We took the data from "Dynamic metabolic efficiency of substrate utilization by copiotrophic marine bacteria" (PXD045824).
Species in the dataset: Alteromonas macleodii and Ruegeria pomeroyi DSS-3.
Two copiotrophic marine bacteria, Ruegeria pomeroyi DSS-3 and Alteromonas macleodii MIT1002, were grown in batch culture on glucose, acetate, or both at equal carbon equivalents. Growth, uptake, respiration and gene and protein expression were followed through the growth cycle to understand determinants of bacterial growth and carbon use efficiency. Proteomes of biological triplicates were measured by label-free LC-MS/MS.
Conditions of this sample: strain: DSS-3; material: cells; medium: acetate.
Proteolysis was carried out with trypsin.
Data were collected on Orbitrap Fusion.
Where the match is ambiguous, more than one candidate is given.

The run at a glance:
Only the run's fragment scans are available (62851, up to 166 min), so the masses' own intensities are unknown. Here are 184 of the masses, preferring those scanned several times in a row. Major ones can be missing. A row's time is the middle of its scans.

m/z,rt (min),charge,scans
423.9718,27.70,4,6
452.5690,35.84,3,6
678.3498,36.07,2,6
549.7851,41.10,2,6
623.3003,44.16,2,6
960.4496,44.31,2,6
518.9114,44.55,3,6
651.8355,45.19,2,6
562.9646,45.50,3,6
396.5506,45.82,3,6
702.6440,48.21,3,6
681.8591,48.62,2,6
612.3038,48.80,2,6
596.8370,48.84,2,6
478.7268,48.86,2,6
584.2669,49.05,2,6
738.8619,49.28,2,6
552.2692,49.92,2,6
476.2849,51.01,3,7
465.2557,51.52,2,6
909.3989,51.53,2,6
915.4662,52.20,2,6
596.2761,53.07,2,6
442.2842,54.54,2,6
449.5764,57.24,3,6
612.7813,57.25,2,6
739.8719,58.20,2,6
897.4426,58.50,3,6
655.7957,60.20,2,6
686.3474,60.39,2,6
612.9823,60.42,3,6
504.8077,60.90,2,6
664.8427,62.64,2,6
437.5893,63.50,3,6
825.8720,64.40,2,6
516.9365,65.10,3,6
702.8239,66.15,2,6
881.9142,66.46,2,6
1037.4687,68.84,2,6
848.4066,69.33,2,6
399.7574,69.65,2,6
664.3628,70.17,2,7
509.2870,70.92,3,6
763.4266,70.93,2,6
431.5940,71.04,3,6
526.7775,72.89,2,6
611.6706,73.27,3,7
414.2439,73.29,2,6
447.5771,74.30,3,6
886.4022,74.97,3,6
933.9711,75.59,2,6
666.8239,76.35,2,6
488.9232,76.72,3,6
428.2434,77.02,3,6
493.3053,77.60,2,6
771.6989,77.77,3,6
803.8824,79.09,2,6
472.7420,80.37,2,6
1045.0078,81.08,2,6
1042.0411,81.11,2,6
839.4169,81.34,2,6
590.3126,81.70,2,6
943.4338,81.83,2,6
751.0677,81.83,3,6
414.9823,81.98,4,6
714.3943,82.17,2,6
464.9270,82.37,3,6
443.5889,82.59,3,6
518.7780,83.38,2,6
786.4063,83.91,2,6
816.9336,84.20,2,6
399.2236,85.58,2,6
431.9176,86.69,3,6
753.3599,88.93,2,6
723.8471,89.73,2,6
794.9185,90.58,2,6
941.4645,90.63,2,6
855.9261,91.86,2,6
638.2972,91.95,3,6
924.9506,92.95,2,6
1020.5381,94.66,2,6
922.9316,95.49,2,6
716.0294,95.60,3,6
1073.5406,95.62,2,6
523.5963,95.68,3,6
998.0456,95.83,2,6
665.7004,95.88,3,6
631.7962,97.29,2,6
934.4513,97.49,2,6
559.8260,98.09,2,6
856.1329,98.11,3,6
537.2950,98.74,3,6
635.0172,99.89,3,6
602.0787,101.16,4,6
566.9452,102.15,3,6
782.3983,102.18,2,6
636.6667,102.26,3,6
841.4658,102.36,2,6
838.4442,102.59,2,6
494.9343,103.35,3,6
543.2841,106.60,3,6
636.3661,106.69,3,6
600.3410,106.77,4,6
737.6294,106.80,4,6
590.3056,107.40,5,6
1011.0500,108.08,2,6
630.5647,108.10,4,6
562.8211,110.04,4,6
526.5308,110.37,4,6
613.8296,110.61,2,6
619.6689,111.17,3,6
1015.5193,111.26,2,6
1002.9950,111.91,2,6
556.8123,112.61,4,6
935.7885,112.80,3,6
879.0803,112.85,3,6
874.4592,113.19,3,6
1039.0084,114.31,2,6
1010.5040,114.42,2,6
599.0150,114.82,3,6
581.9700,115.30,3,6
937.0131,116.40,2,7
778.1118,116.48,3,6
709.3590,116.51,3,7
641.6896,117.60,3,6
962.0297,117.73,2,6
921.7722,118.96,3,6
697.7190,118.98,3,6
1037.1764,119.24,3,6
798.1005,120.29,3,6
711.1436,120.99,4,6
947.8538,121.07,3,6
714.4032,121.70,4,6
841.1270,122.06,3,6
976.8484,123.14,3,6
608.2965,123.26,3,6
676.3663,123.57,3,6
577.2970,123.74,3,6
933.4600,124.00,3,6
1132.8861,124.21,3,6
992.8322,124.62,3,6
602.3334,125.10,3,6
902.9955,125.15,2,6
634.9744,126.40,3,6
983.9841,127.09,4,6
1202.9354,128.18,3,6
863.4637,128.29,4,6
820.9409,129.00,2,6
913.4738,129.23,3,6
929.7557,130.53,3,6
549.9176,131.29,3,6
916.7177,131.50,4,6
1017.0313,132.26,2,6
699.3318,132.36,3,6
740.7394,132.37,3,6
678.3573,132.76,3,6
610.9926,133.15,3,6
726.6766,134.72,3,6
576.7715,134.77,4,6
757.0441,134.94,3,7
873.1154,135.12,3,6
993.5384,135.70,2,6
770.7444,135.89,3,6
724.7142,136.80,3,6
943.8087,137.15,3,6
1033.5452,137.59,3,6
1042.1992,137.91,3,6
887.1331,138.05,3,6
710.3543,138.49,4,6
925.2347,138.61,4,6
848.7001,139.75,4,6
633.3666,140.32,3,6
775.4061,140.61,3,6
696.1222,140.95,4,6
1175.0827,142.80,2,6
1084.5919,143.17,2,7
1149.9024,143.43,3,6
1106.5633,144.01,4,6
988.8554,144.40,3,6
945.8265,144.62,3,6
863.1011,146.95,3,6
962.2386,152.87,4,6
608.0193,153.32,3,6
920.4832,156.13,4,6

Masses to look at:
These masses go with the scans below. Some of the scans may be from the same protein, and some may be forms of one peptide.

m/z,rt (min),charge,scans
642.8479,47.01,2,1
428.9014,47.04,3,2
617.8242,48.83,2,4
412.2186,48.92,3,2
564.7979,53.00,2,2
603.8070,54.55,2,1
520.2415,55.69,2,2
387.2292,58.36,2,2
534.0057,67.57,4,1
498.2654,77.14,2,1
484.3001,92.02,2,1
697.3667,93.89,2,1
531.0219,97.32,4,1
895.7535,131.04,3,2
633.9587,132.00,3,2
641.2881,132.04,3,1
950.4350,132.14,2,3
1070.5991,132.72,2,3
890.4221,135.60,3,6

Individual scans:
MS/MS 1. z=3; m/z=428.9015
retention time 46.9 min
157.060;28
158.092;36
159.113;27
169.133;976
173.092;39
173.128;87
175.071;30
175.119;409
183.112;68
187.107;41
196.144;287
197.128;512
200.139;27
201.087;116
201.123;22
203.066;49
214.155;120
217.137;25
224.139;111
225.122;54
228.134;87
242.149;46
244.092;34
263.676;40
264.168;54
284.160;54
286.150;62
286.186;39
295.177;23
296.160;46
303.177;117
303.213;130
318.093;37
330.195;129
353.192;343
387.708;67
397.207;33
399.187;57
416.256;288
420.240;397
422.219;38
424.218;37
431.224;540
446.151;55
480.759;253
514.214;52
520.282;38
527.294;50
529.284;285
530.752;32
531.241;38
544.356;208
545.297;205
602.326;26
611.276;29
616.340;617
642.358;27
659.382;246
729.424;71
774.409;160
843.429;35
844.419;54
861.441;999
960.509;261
Proposed peptide: AGVPVSDDQIKR (almost certain, 99%)
Labelled peaks: 158.092 -> y1-NH3 | 159.113 -> internal-VS-CO | 169.133 -> internal-VP-CO | 175.071 -> internal-SD-CO | 175.119 -> y1 | 187.107 -> internal-VS | 197.128 -> internal-VP | 200.139 -> a3 | 203.066 -> internal-SD | 214.155 -> internal-QI-CO | 228.134 -> b3 | 242.149 -> internal-QI | 244.092 -> internal-DQ | 264.168 -> y4-NH3++ | 284.160 -> internal-PVS | 286.186 -> y2-NH3 | 303.213 -> y2 | 318.093 -> internal-SDD | 330.195 -> y5++ | 353.192 -> y9+++ | 387.708 -> y6++ | 399.187 -> internal-PVSD | 422.219 -> y7-H2O++ | 431.224 -> y7++ | 446.151 -> internal-SDDQ | 480.759 -> y8++ | 514.214 -> internal-PVSDD | 520.282 -> y9-H2O++ | 529.284 -> y9++ | 544.356 -> y4 | 642.358 -> y5-NH3 | 659.382 -> y5 | 774.409 -> y6 | 843.429 -> y7-H2O | 844.419 -> y7-NH3 | 861.441 -> y7 | 960.509 -> y8

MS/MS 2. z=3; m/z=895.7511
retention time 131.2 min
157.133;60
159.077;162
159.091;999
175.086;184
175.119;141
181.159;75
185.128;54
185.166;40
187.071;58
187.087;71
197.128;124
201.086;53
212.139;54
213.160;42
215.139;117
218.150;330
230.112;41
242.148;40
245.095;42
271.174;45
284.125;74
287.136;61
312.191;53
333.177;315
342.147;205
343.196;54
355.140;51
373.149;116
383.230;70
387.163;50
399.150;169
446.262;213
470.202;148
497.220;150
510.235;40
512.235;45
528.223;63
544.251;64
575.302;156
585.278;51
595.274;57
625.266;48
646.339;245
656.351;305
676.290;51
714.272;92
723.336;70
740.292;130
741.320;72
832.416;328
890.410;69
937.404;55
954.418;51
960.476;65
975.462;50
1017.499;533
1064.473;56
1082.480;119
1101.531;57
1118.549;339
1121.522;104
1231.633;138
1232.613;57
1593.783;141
Proposed peptide: ADWPPM(+15.99)PADDLTGALTGQWAEIDAK (almost certain, 99%)
Labelled peaks: 157.133 -> internal-AL-CO | 159.077 -> a2 | 159.091 -> imm W | 185.128 -> internal-AL | 187.071 -> b2 | 197.128 -> internal-LT-H2O | 201.086 -> internal-AE | 215.139 -> internal-LT | 218.150 -> y2 | 230.112 -> internal-TGA | 242.148 -> internal-GAL | 245.095 -> internal-PM(+15.99) | 284.125 -> internal-PAD | 287.136 -> internal-TGQ | 333.177 -> y3 | 342.147 -> internal-PPM(+15.99) | 343.196 -> internal-LTGA | 355.140 -> b3-H2O | 373.149 -> b3 | 387.163 -> internal-WAE | 399.150 -> internal-PADD | 446.262 -> y4 | 470.202 -> b4 | 510.235 -> internal-PPM(+15.99)PA | 512.235 -> internal-PADDL | 575.302 -> y5 | 625.266 -> internal-PPM(+15.99)PAD | 646.339 -> y6 | 832.416 -> y7 | 960.476 -> y8 | 1017.499 -> y9 | 1101.531 -> y10-NH3 | 1118.549 -> y10 | 1231.633 -> y11

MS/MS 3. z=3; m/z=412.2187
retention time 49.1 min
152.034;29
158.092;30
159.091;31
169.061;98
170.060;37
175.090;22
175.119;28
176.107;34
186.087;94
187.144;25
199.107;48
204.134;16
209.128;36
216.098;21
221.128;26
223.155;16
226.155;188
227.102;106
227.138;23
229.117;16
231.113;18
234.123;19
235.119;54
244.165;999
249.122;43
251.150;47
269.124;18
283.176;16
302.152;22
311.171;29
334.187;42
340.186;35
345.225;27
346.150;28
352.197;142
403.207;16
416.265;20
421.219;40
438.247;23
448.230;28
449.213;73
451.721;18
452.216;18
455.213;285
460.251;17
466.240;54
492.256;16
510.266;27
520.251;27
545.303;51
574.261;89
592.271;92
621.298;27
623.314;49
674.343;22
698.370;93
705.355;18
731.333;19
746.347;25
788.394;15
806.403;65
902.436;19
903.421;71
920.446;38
Proposed peptide: ANTLHPELDPK (highly likely, 90%)
Labelled peaks: 158.092 -> a2 | 169.061 -> b2-NH3 | 186.087 -> b2 | 226.155 -> y2-H2O | 227.138 -> y2-NH3 | 244.165 -> y2 | 269.124 -> b3-H2O | 334.187 -> internal-TLH-H2O | 340.186 -> internal-PEL | 352.197 -> internal-TLH | 455.213 -> internal-PELD | 466.240 -> y8-NH3++ | 520.251 -> b5-NH3 | 698.370 -> y6 | 746.347 -> b7-NH3

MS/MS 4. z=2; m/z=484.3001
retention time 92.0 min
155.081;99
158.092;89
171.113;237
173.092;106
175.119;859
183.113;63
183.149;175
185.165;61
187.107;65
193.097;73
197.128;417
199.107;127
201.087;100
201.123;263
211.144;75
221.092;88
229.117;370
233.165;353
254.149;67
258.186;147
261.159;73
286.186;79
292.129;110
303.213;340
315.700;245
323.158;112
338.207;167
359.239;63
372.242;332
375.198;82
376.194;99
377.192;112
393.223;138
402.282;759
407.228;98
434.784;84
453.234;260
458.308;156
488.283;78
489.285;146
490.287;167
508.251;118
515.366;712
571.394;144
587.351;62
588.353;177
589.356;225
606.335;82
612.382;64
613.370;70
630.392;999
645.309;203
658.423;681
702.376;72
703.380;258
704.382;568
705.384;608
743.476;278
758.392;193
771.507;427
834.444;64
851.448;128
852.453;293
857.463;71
Proposed peptide: (-17.03)-QILDIVKR (about even, 50%); alternatively (-17.03)-QIIDIVKR (about even, 50%)
Labelled peaks, assuming the first: 158.092 -> y1-NH3 | 175.119 -> y1 | 197.128 -> a2 | 201.123 -> internal-LD-CO | 229.117 -> internal-LD | 258.186 -> y4++ | 286.186 -> y2-NH3 | 303.213 -> y2 | 315.700 -> y5++ | 338.207 -> b3 | 372.242 -> y6++ | 402.282 -> y3 | 453.234 -> b4 | 515.366 -> y4 | 612.382 -> y5-H2O | 613.370 -> y5-NH3 | 630.392 -> y5 | 743.476 -> y6

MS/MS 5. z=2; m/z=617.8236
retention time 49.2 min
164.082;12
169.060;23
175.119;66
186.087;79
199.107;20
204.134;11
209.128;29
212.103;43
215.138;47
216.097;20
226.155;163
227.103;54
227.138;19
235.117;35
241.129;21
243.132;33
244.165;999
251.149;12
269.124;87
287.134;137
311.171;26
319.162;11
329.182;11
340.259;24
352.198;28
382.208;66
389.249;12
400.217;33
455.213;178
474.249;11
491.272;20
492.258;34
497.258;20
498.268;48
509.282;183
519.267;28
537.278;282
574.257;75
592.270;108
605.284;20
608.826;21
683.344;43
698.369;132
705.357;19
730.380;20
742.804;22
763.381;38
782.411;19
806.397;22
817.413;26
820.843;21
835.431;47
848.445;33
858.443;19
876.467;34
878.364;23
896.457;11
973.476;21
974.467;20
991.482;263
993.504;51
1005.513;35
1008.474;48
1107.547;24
Same neutral mass as scan 3, at another charge and at about the same time. Shared peaks include that scan's b2, y2 and y6.
Proposed peptide: ANTLHPELDPK (almost certain, 99%)
Labelled peaks: 169.060 -> b2-NH3 | 186.087 -> b2 | 199.107 -> internal-PE-CO | 215.138 -> internal-TL | 216.097 -> internal-NT | 226.155 -> y2-H2O | 227.103 -> internal-PE | 227.138 -> y2-NH3 | 235.117 -> internal-HP | 243.132 -> internal-EL | 244.165 -> y2 | 251.149 -> internal-LH | 269.124 -> b3-H2O | 287.134 -> b3 | 311.171 -> internal-NTL-H2O | 329.182 -> internal-NTL | 352.198 -> internal-TLH | 382.208 -> b4-H2O | 400.217 -> b4 | 455.213 -> internal-PELD | 509.282 -> a5 | 519.267 -> b5-H2O | 537.278 -> b5 | 698.369 -> y6 | 817.413 -> y7-H2O | 835.431 -> y7 | 858.443 -> b8-H2O | 973.476 -> b9-H2O | 991.482 -> b9

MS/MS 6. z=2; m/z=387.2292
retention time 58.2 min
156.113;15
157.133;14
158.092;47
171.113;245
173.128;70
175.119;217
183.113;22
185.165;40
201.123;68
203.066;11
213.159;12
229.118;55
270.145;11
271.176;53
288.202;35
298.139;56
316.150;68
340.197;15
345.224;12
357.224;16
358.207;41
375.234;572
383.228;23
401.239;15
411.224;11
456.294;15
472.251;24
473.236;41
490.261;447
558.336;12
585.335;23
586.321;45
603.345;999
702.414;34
Proposed peptide: AVLDSIR (almost certain, 99%)
Labelled peaks: 158.092 -> y1-NH3 | 171.113 -> b2 | 173.128 -> internal-SI-CO | 175.119 -> y1 | 183.113 -> internal-SI-H2O | 185.165 -> internal-VL-CO | 201.123 -> internal-SI | 203.066 -> internal-DS | 213.159 -> internal-VL | 229.118 -> internal-LD | 271.176 -> y2-NH3 | 288.202 -> y2 | 298.139 -> internal-LDS-H2O | 316.150 -> internal-LDS | 357.224 -> y3-H2O | 358.207 -> y3-NH3 | 375.234 -> y3 | 472.251 -> y4-H2O | 473.236 -> y4-NH3 | 490.261 -> y4 | 585.335 -> y5-H2O | 586.321 -> y5-NH3 | 603.345 -> y5 | 702.414 -> y6

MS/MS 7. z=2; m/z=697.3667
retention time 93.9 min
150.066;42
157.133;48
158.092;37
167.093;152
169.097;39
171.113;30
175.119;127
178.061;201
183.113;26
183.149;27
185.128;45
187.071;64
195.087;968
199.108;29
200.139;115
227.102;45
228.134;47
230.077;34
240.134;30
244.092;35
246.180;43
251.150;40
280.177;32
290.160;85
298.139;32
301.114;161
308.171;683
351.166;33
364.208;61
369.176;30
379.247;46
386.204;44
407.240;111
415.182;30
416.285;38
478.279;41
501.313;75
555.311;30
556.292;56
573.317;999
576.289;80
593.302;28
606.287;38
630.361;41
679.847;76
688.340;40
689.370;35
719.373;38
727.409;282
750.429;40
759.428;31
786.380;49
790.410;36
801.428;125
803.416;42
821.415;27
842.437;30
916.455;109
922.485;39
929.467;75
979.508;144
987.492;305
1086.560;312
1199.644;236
Proposed peptide: GHLVADLDPLGMR (almost certain, 99%)
Labelled peaks: 158.092 -> y1-NH3 | 167.093 -> a2 | 171.113 -> internal-VA | 175.119 -> y1 | 187.071 -> internal-AD | 195.087 -> b2 | 251.150 -> internal-HL | 280.177 -> a3 | 290.160 -> b3-H2O | 308.171 -> b3 | 379.247 -> a4 | 407.240 -> b4 | 415.182 -> internal-ADLD | 478.279 -> b5 | 556.292 -> y5-NH3 | 573.317 -> y5 | 593.302 -> b6 | 688.340 -> y6 | 801.428 -> y7 | 821.415 -> b8 | 916.455 -> y8 | 987.492 -> y9 | 1086.560 -> y10 | 1199.644 -> y11
Further peaks fit a co-eluting peptide: IAPEHLELC(+57.02)VSDPEALAAR [z=3] - 185.128 -> b2 | 501.313 -> y5 | 630.361 -> y6 | 727.409 -> y7 | 790.410 -> b7 | 842.437 -> y8 | 929.467 -> y9

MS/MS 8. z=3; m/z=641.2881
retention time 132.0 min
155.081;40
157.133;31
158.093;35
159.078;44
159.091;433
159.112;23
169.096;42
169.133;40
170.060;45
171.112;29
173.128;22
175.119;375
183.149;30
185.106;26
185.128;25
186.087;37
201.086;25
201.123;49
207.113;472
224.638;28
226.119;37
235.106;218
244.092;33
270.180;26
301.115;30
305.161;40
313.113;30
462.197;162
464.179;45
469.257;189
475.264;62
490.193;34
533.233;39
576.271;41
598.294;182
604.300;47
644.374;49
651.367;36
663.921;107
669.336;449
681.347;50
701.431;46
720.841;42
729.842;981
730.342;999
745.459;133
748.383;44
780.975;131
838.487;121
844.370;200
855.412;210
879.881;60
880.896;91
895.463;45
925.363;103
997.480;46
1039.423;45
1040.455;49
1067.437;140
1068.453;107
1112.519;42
Proposed peptide: YANDPGAVDAAWAEFFR and a sodium ion in place of a proton (+21.982 Da), position not fixed by the fragments (highly likely, 90%)
Labelled peaks: 155.081 -> internal-PG | 158.093 -> y1-NH3 | 159.091 -> imm W | 171.112 -> internal-AV | 175.119 -> y1 | 186.087 -> internal-AN | 201.086 -> internal-AE | 207.113 -> a2 | 226.119 -> internal-PGA | 235.106 -> b2 | 301.115 -> internal-AND | 305.161 -> y2-NH3 | 462.197 -> internal-PGAVD(+21.98) | 464.179 -> b4 | 469.257 -> y3 | 533.233 -> internal-PGAVD(+21.98)A | 598.294 -> y4 | 669.336 -> y5 | 720.841 -> y13-H2O++ | 729.842 -> y13++ | 730.342 -> y13++ isotope | 844.370 -> y15++ | 855.412 -> y6 | 879.881 -> y16++ | 925.363 -> b9 | 997.480 -> y8 | 1067.437 -> b11

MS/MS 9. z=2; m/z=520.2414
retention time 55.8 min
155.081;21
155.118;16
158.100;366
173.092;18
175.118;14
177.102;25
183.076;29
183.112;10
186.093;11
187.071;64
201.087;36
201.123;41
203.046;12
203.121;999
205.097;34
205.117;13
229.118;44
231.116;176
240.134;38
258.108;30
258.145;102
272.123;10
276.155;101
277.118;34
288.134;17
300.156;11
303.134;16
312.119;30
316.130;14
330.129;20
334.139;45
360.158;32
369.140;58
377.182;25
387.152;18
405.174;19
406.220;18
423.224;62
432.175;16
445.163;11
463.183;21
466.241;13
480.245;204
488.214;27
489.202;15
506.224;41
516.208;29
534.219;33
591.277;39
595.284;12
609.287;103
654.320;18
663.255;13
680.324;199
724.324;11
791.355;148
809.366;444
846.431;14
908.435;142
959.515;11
Proposed peptide: MVEAEGFEK (almost certain, 99%)
Labelled peaks: 173.092 -> internal-EA-CO | 177.102 -> internal-GF-CO | 183.076 -> internal-EA-H2O | 187.071 -> internal-EG | 201.087 -> internal-EA | 201.123 -> internal-VE-CO | 203.121 -> a2 | 205.097 -> internal-GF | 229.118 -> internal-VE | 231.116 -> b2 | 258.108 -> internal-AEG | 258.145 -> y2-H2O | 276.155 -> y2 | 277.118 -> internal-FE | 300.156 -> internal-VEA | 312.119 -> internal-EAE-H2O | 316.130 -> internal-EGF-H2O | 330.129 -> internal-EAE | 334.139 -> internal-EGF | 360.158 -> b3 | 387.152 -> internal-EAEG | 405.174 -> internal-AEGF | 423.224 -> y3 | 463.183 -> internal-EGFE | 480.245 -> y4 | 591.277 -> y5-H2O | 609.287 -> y5 | 680.324 -> y6 | 791.355 -> y7-H2O | 809.366 -> y7 | 908.435 -> y8

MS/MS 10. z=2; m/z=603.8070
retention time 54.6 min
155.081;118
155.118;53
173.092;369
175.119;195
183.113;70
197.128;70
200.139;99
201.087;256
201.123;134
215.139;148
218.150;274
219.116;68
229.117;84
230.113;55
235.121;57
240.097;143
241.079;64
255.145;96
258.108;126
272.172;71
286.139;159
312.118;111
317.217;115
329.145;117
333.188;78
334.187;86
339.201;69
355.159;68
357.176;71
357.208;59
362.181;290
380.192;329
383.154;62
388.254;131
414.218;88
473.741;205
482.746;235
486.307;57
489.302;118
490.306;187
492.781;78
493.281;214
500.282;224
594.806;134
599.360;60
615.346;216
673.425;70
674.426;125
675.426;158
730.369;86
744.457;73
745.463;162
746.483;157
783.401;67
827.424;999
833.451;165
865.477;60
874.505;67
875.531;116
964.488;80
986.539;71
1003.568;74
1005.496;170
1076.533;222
Proposed peptide: EIHPDELTPR (almost certain, 99%)
Labelled peaks: 175.119 -> y1 | 215.139 -> a2 | 255.145 -> y2-NH3 | 272.172 -> y2 | 357.176 -> y6-NH3++ | 362.181 -> b3-H2O | 380.192 -> b3 | 414.218 -> y7++ | 473.741 -> y8-H2O++ | 482.746 -> y8++ | 486.307 -> y4 | 594.806 -> precursor-H2O++ | 615.346 -> y5 | 730.369 -> y6 | 827.424 -> y7 | 964.488 -> y8

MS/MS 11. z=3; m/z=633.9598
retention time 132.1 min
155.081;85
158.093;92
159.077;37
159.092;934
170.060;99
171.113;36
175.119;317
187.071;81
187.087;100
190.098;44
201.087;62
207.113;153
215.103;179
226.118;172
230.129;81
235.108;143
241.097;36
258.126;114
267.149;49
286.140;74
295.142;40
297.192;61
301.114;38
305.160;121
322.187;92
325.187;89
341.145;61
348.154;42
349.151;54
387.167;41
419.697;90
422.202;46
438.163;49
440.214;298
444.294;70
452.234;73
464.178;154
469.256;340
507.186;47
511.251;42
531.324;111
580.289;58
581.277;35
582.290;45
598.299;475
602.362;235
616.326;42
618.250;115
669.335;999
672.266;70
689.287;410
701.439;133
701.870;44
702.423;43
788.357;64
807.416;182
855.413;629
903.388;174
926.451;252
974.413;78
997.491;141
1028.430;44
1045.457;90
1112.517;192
Relative to scan 8, the neutral mass is about 21.98 Da lighter. Recurring here: that scan's b2, b4, y1, y3, y4, y5, y6 and y8. Moved by the same mass: that scan's b9 to 903.388, b11 to 1045.457.
Proposed peptide: YANDPGAVDAAWAEFFR (almost certain, 99%)
Labelled peaks: 155.081 -> internal-PG | 158.093 -> y1-NH3 | 159.077 -> internal-DA-CO | 159.092 -> imm W | 171.113 -> internal-AV | 175.119 -> y1 | 187.071 -> internal-DA | 201.087 -> internal-AE | 207.113 -> a2 | 215.103 -> internal-VD | 226.118 -> internal-PGA | 230.129 -> internal-AW-CO | 235.108 -> b2 | 258.126 -> internal-AW | 267.149 -> internal-FF-CO | 286.140 -> internal-AVD | 295.142 -> internal-FF | 301.114 -> internal-AND | 305.160 -> y2-NH3 | 322.187 -> y2 | 325.187 -> internal-PGAV | 341.145 -> internal-DPGA | 348.154 -> internal-AEF | 349.151 -> b3 | 387.167 -> internal-WAE | 419.697 -> y6-NH3++ | 440.214 -> internal-PGAVD | 452.234 -> y3-NH3 | 464.178 -> b4 | 469.256 -> y3 | 511.251 -> internal-PGAVDA | 580.289 -> y4-H2O | 581.277 -> y4-NH3 | 598.299 -> y4 | 618.250 -> b6 | 669.335 -> y5 | 672.266 -> b7-NH3 | 689.287 -> b7 | 788.357 -> b8 | 855.413 -> y6 | 903.388 -> b9 | 926.451 -> y7 | 974.413 -> b10 | 997.491 -> y8 | 1028.430 -> b11-NH3 | 1045.457 -> b11 | 1112.517 -> y9

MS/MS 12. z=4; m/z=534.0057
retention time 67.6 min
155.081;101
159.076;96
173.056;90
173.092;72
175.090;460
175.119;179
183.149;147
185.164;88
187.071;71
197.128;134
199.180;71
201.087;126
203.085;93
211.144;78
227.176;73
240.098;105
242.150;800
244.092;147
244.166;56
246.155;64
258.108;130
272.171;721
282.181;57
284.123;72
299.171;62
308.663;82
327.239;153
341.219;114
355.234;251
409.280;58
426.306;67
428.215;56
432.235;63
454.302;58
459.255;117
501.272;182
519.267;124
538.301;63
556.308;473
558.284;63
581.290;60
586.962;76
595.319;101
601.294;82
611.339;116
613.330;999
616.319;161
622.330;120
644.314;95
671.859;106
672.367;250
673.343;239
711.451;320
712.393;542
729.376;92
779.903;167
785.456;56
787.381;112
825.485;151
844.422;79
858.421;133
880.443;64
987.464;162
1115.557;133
Proposed peptide: AMGDAETDVKKEANGPSWAR (almost certain, 99%)
Labelled peaks: 175.090 -> a2 | 175.119 -> y1 | 203.085 -> b2 | 244.092 -> internal-GDA | 246.155 -> y2 | 308.663 -> y5++ | 432.235 -> y3 | 519.267 -> y4 | 558.284 -> y10++ | 586.962 -> y16+++ | 613.330 -> y11-H2O++ | 616.319 -> y5 | 622.330 -> y11++ | 644.314 -> y18+++ | 671.859 -> y12++ | 673.343 -> y6 | 729.376 -> y13++ | 779.903 -> y14++ | 787.381 -> y7 | 844.422 -> y15++ | 858.421 -> y8 | 987.464 -> y9 | 1115.557 -> y10
Further peaks fit a co-eluting peptide: GALLVGPPGTGK [z=2] - 242.150 -> b3 | 355.234 -> b4 | 454.302 -> b5 | 459.255 -> y5 | 556.308 -> y6 | 825.485 -> y9

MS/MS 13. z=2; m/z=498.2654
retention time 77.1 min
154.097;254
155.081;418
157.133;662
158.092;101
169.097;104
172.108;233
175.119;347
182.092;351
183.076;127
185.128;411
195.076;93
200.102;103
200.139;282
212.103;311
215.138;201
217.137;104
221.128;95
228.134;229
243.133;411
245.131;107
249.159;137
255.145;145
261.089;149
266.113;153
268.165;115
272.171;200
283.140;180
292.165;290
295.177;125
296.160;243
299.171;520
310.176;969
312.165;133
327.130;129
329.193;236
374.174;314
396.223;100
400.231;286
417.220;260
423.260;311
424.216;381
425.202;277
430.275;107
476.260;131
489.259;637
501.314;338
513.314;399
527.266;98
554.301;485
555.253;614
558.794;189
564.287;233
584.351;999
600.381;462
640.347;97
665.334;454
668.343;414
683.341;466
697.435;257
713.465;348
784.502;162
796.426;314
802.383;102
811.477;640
Proposed peptide: QALEMLYK (almost certain, 99%)
Labelled peaks: 172.108 -> a2 | 182.092 -> b2-H2O | 183.076 -> b2-NH3 | 200.102 -> b2 | 292.165 -> y2-H2O | 295.177 -> b3-H2O | 296.160 -> b3-NH3 | 310.176 -> y2 | 374.174 -> internal-LEM | 423.260 -> y3 | 424.216 -> b4-H2O | 425.202 -> b4-NH3 | 489.259 -> precursor-H2O++ | 554.301 -> y4 | 555.253 -> b5-H2O | 665.334 -> y5-H2O | 668.343 -> b6-H2O | 683.341 -> y5 | 796.426 -> y6
Further peaks fit a co-eluting peptide: ALNIALAGPR [z=2] - 175.119 -> y1 | 185.128 -> b2 | 272.171 -> y2 | 299.171 -> b3 | 329.193 -> y3 | 400.231 -> y4 | 513.314 -> y5 | 584.351 -> y6 | 697.435 -> y7 | 811.477 -> y8

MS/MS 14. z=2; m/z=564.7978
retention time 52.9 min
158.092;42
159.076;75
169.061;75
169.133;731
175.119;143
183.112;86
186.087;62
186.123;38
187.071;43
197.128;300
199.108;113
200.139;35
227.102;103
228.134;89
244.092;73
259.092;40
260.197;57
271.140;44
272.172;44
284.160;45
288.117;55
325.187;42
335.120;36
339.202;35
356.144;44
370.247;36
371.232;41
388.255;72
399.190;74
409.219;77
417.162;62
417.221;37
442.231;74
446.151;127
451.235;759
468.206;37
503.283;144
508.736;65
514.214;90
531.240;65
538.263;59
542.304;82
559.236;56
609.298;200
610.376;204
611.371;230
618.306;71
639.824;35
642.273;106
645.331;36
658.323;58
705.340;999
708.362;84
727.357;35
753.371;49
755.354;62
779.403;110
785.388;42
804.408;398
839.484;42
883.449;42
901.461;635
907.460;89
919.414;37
Compared with scan 1, the neutral mass is about 156.10 Da lighter. Shared peaks include that scan's b3. Shifted by that mass: scan 1's y4 to 388.255 (y3 here), y5 to 503.283 (y4 here), y6 to 618.306 (y5 here), y7 to 705.340 (y6 here), y8 to 804.408 (y7 here).
Proposed peptide: AGVPVSDDQIK (almost certain, 99%)
Labelled peaks: 169.133 -> internal-VP-CO | 197.128 -> internal-VP | 200.139 -> a3 | 228.134 -> b3 | 244.092 -> internal-DQ | 260.197 -> y2 | 284.160 -> internal-PVS | 325.187 -> b4 | 370.247 -> y3-H2O | 371.232 -> y3-NH3 | 388.255 -> y3 | 399.190 -> internal-PVSD | 417.162 -> internal-VSDD | 442.231 -> y8-H2O++ | 446.151 -> internal-SDDQ | 451.235 -> y8++ | 503.283 -> y4 | 514.214 -> internal-PVSDD | 618.306 -> y5 | 642.273 -> internal-PVSDDQ | 705.340 -> y6 | 804.408 -> y7 | 883.449 -> y8-H2O | 901.461 -> y8

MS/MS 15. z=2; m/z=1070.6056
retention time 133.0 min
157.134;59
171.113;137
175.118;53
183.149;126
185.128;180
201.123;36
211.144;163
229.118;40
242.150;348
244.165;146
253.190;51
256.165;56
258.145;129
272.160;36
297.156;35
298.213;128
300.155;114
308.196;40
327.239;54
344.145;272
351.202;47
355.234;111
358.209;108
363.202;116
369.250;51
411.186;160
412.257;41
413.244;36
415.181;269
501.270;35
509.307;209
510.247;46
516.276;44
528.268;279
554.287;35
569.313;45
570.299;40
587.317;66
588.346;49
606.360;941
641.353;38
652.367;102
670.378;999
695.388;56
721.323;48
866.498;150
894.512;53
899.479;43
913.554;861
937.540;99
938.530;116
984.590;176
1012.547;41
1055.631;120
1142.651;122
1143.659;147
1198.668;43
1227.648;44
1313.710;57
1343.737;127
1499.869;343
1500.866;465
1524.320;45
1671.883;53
Proposed peptide: ALIDDLPLFSAAPPLPPPAPK (almost certain, 99%)
Labelled peaks: 157.134 -> a2 | 183.149 -> internal-LP-CO | 185.128 -> b2 | 201.123 -> internal-ID-CO | 211.144 -> internal-LP | 229.118 -> internal-ID | 244.165 -> y2 | 298.213 -> b3 | 308.196 -> internal-PPL | 344.145 -> internal-IDD | 363.202 -> internal-PPPA | 412.257 -> y4 | 413.244 -> b4 | 509.307 -> y5 | 510.247 -> b5-H2O | 528.268 -> b5 | 587.317 -> internal-PLFSAA | 606.360 -> y6 | 641.353 -> b6 | 913.554 -> y9 | 984.590 -> y10 | 1055.631 -> y11 | 1142.651 -> y12 | 1143.659 -> y12 isotope | 1227.648 -> b12 | 1499.869 -> y15 | 1500.866 -> y15 isotope
Further peaks fit a co-eluting peptide: VAALLSGDVDFIAPVPPTDLK [z=2] - 171.113 -> b2 | 242.150 -> b3 | 355.234 -> b4 | 670.378 -> y6 | 866.498 -> y8 | 937.540 -> y9

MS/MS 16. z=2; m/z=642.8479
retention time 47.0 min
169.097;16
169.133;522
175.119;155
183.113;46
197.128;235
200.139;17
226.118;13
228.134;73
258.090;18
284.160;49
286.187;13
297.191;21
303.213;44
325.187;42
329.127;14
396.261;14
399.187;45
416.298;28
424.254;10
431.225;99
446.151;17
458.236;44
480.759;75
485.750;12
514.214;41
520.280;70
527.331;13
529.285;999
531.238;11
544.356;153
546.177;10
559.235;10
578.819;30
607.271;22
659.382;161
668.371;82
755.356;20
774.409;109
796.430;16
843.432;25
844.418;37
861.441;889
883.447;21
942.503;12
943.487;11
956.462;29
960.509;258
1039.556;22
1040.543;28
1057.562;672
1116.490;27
Same neutral mass as scan 1, at another charge and at about the same time. The peaks in common include scan 1's y4, y5, y6, y7, y7++, y8, y8++ and y9++.
Proposed peptide: AGVPVSDDQIKR (almost certain, 99%)
Labelled peaks: 169.133 -> internal-VP-CO | 175.119 -> y1 | 197.128 -> internal-VP | 200.139 -> a3 | 228.134 -> b3 | 284.160 -> internal-PVS | 286.187 -> y2-NH3 | 297.191 -> a4 | 303.213 -> y2 | 325.187 -> b4 | 396.261 -> a5 | 399.187 -> internal-PVSD | 416.298 -> y3 | 424.254 -> b5 | 431.225 -> y7++ | 446.151 -> internal-SDDQ | 480.759 -> y8++ | 514.214 -> internal-PVSDD | 520.280 -> y9-H2O++ | 527.331 -> y4-NH3 | 529.285 -> y9++ | 544.356 -> y4 | 578.819 -> y10++ | 659.382 -> y5 | 774.409 -> y6 | 843.432 -> y7-H2O | 844.418 -> y7-NH3 | 861.441 -> y7 | 942.503 -> y8-H2O | 943.487 -> y8-NH3 | 960.509 -> y8 | 1039.556 -> y9-H2O | 1040.543 -> y9-NH3 | 1057.562 -> y9
Further peaks fit a co-eluting peptide: APC(+57.02)C(+57.02)QPLPGER [z=2] - 169.097 -> b2 | 329.127 -> b3 | 458.236 -> y4 | 668.371 -> y6 | 796.430 -> y7 | 956.462 -> y8 | 1116.490 -> y9

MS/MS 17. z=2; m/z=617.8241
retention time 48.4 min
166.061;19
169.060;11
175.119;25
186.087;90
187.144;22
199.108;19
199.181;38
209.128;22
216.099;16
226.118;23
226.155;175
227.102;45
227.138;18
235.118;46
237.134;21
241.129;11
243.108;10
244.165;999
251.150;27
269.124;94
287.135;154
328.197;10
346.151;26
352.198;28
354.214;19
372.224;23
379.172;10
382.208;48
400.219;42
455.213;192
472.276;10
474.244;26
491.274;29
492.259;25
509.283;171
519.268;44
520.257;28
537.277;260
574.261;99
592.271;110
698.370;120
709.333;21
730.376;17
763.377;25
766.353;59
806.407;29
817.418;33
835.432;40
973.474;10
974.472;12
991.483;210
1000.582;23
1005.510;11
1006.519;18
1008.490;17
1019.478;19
The same neutral mass as scan 3, in a different charge state. Recurring here: scan 3's b2, y2 and y6.
Proposed peptide: ANTLHPELDPK (almost certain, 99%)
Labelled peaks: 169.060 -> b2-NH3 | 186.087 -> b2 | 199.108 -> internal-PE-CO | 216.099 -> internal-NT | 226.155 -> y2-H2O | 227.102 -> internal-PE | 227.138 -> y2-NH3 | 235.118 -> internal-HP | 244.165 -> y2 | 251.150 -> internal-LH | 269.124 -> b3-H2O | 287.135 -> b3 | 352.198 -> internal-TLH | 372.224 -> a4 | 382.208 -> b4-H2O | 400.219 -> b4 | 455.213 -> internal-PELD | 472.276 -> y4 | 509.283 -> a5 | 519.268 -> b5-H2O | 537.277 -> b5 | 698.370 -> y6 | 763.377 -> b7 | 817.418 -> y7-H2O | 835.432 -> y7 | 973.474 -> b9-H2O | 974.472 -> b9-H2O isotope | 991.483 -> b9

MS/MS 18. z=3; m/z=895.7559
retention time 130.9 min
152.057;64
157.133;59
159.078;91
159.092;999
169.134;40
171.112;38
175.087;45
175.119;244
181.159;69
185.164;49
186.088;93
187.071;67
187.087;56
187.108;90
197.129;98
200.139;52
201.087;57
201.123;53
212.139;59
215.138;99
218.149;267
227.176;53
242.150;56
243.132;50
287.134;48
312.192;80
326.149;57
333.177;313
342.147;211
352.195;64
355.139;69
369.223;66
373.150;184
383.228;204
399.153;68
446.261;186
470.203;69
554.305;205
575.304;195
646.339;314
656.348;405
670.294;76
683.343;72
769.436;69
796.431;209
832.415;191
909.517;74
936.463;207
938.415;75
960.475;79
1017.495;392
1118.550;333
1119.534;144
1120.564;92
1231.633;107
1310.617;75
Same precursor as scan 2 and at about the same time. Recurring here: that scan's y4, y5, y6, y7, y8, y9, y10 and y11.
Proposed peptide: ADWPPM(+15.99)PADDLTGALTGQWAEIDAK (almost certain, 99%)
Labelled peaks: 159.078 -> a2 | 159.092 -> imm W | 186.088 -> internal-GQ | 187.071 -> b2 | 197.129 -> internal-LT-H2O | 200.139 -> y2-H2O | 201.087 -> internal-AE | 201.123 -> y2-NH3 | 215.138 -> internal-LT | 218.149 -> y2 | 242.150 -> internal-GAL | 243.132 -> internal-EI | 287.134 -> internal-TGQ | 333.177 -> y3 | 342.147 -> internal-PPM(+15.99) | 355.139 -> b3-H2O | 373.150 -> b3 | 399.153 -> internal-PADD | 446.261 -> y4 | 470.203 -> b4 | 575.304 -> y5 | 646.339 -> y6 | 832.415 -> y7 | 960.475 -> y8 | 1017.495 -> y9 | 1118.550 -> y10 | 1231.633 -> y11

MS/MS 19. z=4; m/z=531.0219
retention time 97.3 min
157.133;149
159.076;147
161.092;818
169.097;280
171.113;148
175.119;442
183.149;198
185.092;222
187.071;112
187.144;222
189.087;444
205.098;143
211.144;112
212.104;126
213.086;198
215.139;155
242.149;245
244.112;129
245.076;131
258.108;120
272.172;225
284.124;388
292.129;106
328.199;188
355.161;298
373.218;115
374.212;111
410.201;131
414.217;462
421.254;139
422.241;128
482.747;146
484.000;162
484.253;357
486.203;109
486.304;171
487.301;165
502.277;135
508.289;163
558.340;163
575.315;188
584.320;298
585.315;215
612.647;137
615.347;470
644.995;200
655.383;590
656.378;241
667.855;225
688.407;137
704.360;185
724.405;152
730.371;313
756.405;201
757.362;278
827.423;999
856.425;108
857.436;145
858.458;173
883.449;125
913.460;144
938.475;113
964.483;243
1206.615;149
Relative to scan 10, the neutral mass is about 914.46 Da heavier. Shared peaks include that scan's y2, y4, y5, y6, y7, y7++, y8 and y8++.
Proposed peptide: TSPADAMLKEIHPDELTPR (almost certain, 99%)
Labelled peaks: 161.092 -> a2 | 175.119 -> y1 | 189.087 -> b2 | 258.108 -> internal-ADA | 272.172 -> y2 | 284.124 -> internal-PAD | 355.161 -> internal-PADA | 373.218 -> y3 | 414.217 -> y7++ | 482.747 -> y8++ | 484.000 -> y17++++ | 484.253 -> y17++++ isotope | 486.203 -> internal-PADAM | 486.304 -> y4 | 508.289 -> internal-KEIH | 612.647 -> y16+++ | 615.347 -> y5 | 644.995 -> y17+++ | 667.855 -> y11++ | 724.405 -> y12++ | 730.371 -> y6 | 827.423 -> y7 | 964.483 -> y8 | 1206.615 -> y10

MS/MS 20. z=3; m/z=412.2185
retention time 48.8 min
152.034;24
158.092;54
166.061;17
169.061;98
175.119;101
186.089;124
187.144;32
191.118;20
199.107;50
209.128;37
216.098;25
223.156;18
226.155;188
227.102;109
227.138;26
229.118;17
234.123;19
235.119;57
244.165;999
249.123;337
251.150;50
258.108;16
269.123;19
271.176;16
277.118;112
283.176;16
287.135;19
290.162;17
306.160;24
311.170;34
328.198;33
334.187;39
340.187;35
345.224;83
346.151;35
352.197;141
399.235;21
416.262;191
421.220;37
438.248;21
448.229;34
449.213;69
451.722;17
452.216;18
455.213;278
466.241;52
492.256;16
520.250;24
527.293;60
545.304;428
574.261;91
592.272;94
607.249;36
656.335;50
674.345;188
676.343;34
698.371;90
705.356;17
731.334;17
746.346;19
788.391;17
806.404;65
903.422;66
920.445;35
Same neutral mass as scan 17, in a different charge state and at about the same time. The peaks in common include that scan's b2, b3, y2 and y6.
Proposed peptide: ANTLHPELDPK (highly likely, 90%)
Labelled peaks: 158.092 -> a2 | 169.061 -> b2-NH3 | 186.089 -> b2 | 226.155 -> y2-H2O | 227.138 -> y2-NH3 | 244.165 -> y2 | 269.123 -> b3-H2O | 287.135 -> b3 | 334.187 -> internal-TLH-H2O | 340.187 -> internal-PEL | 352.197 -> internal-TLH | 455.213 -> internal-PELD | 466.241 -> y8-NH3++ | 520.250 -> b5-NH3 | 698.371 -> y6 | 746.346 -> b7-NH3

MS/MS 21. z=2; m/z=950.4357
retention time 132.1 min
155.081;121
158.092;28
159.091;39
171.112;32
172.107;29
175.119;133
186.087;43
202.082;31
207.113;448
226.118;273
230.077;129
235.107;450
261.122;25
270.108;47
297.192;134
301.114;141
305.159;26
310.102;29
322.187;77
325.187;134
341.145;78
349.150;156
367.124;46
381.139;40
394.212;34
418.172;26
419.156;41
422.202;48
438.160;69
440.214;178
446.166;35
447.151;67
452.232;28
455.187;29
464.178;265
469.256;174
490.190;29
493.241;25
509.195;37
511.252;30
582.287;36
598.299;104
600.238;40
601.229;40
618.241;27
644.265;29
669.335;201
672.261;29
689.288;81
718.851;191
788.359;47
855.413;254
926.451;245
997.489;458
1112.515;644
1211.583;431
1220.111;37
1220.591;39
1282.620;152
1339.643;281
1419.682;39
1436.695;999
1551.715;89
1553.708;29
Same neutral mass as scan 11, in a different charge state and at about the same time. Recurring here: that scan's y2, y3, y4, y5, y6, y7, y8 and y9.
Proposed peptide: YANDPGAVDAAWAEFFR (almost certain, 99%)
Labelled peaks: 155.081 -> internal-PG | 158.092 -> y1-NH3 | 159.091 -> imm W | 171.112 -> internal-AV | 175.119 -> y1 | 186.087 -> internal-AN | 202.082 -> internal-ND-CO | 207.113 -> a2 | 226.118 -> internal-PGA | 230.077 -> internal-ND | 235.107 -> b2 | 270.108 -> internal-DPG | 301.114 -> internal-AND | 305.159 -> y2-NH3 | 322.187 -> y2 | 325.187 -> internal-PGAV | 341.145 -> internal-DPGA | 349.150 -> b3 | 440.214 -> internal-PGAVD | 446.166 -> b4-H2O | 447.151 -> b4-NH3 | 452.232 -> y3-NH3 | 464.178 -> b4 | 469.256 -> y3 | 511.252 -> internal-PGAVDA | 598.299 -> y4 | 600.238 -> b6-H2O | 601.229 -> b6-NH3 | 669.335 -> y5 | 672.261 -> b7-NH3 | 689.288 -> b7 | 718.851 -> y13++ | 788.359 -> b8 | 855.413 -> y6 | 926.451 -> y7 | 997.489 -> y8 | 1112.515 -> y9 | 1211.583 -> y10 | 1282.620 -> y11 | 1339.643 -> y12 | 1436.695 -> y13 | 1551.715 -> y14

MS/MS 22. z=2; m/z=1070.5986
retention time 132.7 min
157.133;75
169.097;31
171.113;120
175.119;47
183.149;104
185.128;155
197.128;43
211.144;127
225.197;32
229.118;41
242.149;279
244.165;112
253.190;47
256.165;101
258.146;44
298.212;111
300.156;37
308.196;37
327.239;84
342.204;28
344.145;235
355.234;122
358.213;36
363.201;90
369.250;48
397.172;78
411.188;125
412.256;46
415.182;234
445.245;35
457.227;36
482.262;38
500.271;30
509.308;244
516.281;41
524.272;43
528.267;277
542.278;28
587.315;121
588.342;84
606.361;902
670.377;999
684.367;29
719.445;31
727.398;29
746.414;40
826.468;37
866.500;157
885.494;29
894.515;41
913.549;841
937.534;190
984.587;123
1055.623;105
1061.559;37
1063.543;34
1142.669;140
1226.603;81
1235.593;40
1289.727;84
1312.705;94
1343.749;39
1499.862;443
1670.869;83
The same precursor as scan 15 and at about the same time. Shared peaks include that scan's y2, y4, y5, y6, y9, y10, y11 and y15.
Proposed peptide: ALIDDLPLFSAAPPLPPPAPK (highly likely, 90%)
Labelled peaks: 157.133 -> a2 | 169.097 -> internal-AP | 183.149 -> internal-LP-CO | 185.128 -> b2 | 211.144 -> internal-LP | 229.118 -> internal-ID | 244.165 -> y2 | 298.212 -> b3 | 308.196 -> internal-PPL | 342.204 -> internal-LID | 344.145 -> internal-IDD | 358.213 -> internal-PLF | 363.201 -> internal-PPPA | 412.256 -> y4 | 445.245 -> internal-PLFS | 457.227 -> internal-LIDD | 500.271 -> a5 | 509.308 -> y5 | 516.281 -> internal-PLFSA | 528.267 -> b5 | 587.315 -> internal-PLFSAA | 606.361 -> y6 | 719.445 -> y7 | 913.549 -> y9 | 984.587 -> y10 | 1055.623 -> y11 | 1289.727 -> y13 | 1499.862 -> y15
Further peaks fit a co-eluting peptide: VAALLSGDVDFIAPVPPTDLK [z=2] - 171.113 -> b2 | 242.149 -> b3 | 355.234 -> b4 | 670.377 -> y6 | 727.398 -> b8 | 826.468 -> b9 | 866.500 -> y8 | 937.534 -> y9 | 1670.869 -> y16

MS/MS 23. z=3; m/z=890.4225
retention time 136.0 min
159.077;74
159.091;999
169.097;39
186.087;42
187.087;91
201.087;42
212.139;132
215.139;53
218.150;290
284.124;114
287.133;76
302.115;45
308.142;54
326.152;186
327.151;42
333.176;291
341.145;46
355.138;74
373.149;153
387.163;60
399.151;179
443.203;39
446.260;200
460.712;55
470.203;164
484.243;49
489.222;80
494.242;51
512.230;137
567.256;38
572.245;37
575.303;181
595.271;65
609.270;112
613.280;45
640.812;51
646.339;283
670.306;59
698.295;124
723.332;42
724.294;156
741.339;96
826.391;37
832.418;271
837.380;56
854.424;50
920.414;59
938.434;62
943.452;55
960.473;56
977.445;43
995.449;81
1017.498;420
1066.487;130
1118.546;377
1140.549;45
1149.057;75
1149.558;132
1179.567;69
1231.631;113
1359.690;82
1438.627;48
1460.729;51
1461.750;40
Against scan 2, the neutral mass is about 15.99 Da lighter. Shared peaks include scan 2's y4, y5, y6, y7, y8, y9, y10 and y11.
Proposed peptide: ADWPPMPADDLTGALTGQWAEIDAK (almost certain, 99%)
Labelled peaks: 159.077 -> a2 | 159.091 -> imm W | 169.097 -> internal-PA | 186.087 -> internal-GQ | 201.087 -> internal-AE | 215.139 -> internal-LT | 218.150 -> y2 | 284.124 -> internal-PAD | 287.133 -> internal-TGQ | 302.115 -> internal-DW | 326.152 -> internal-PPM | 333.176 -> y3 | 355.138 -> b3-H2O | 373.149 -> b3 | 387.163 -> internal-WAE | 399.151 -> internal-PADD | 443.203 -> internal-GQWA | 446.260 -> y4 | 470.203 -> b4 | 494.242 -> internal-PPMPA | 512.230 -> internal-WPPM | 567.256 -> b5 | 575.303 -> y5 | 609.270 -> internal-PPMPAD | 613.280 -> internal-PADDLT | 646.339 -> y6 | 698.295 -> b6 | 832.418 -> y7 | 943.452 -> y8-NH3 | 960.473 -> y8 | 1017.498 -> y9 | 1118.546 -> y10 | 1140.549 -> y22-NH3++ | 1149.057 -> y22++ | 1149.558 -> y22++ isotope | 1231.631 -> y11 | 1359.690 -> y13 | 1438.627 -> b14 | 1460.729 -> y14

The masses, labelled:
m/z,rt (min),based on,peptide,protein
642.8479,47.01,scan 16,AGVPVSDDQIKR,sucA
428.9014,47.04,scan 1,AGVPVSDDQIKR,sucA
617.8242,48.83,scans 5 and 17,ANTLHPELDPK,sucA
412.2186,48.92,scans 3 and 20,ANTLHPELDPK,sucA
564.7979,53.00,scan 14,AGVPVSDDQIK,sucA
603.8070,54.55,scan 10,EIHPDELTPR,mutS
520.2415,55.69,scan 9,MVEAEGFEK,sucA
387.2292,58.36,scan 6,AVLDSIR,sucA
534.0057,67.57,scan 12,AMGDAETDVKKEANGPSWAR,sucA
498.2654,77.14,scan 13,QALEMLYK,mutS
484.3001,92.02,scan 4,(-17.03)-QILDIVKR (I or L uncertain),sucA
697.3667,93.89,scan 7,GHLVADLDPLGMR,sucA
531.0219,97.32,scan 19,TSPADAMLKEIHPDELTPR,mutS
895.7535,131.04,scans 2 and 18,ADWPPM(+15.99)PADDLTGALTGQWAEIDAK,sucA
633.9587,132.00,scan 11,YANDPGAVDAAWAEFFR,sucA
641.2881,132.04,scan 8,"YANDPGAVDAAWAEFFR plus a sodium ion in place of a proton (+21.982 Da), site not determined",sucA
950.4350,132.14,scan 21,YANDPGAVDAAWAEFFR,sucA
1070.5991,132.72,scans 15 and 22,ALIDDLPLFSAAPPLPPPAPK,mutS
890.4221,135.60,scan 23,ADWPPMPADDLTGALTGQWAEIDAK,sucA

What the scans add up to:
- Scans 1, 2, 3, 4, 5, 6, 7, 8, 9, 11, 12, 14, 16, 17, 18, 20, 21 and 23: 10 peptides of 2-oxoglutarate dehydrogenase E1 component (sucA, Q5LXC7). These scans cover residues 31-92, 105-123, 135-158, 186-193 and 240-248 of its 985 residues.
- Scans 10, 13, 15, 19 and 22: 4 peptides of DNA mismatch repair protein MutS (mutS, Q5LWH0). These scans cover residues 824-871 of its 877 residues.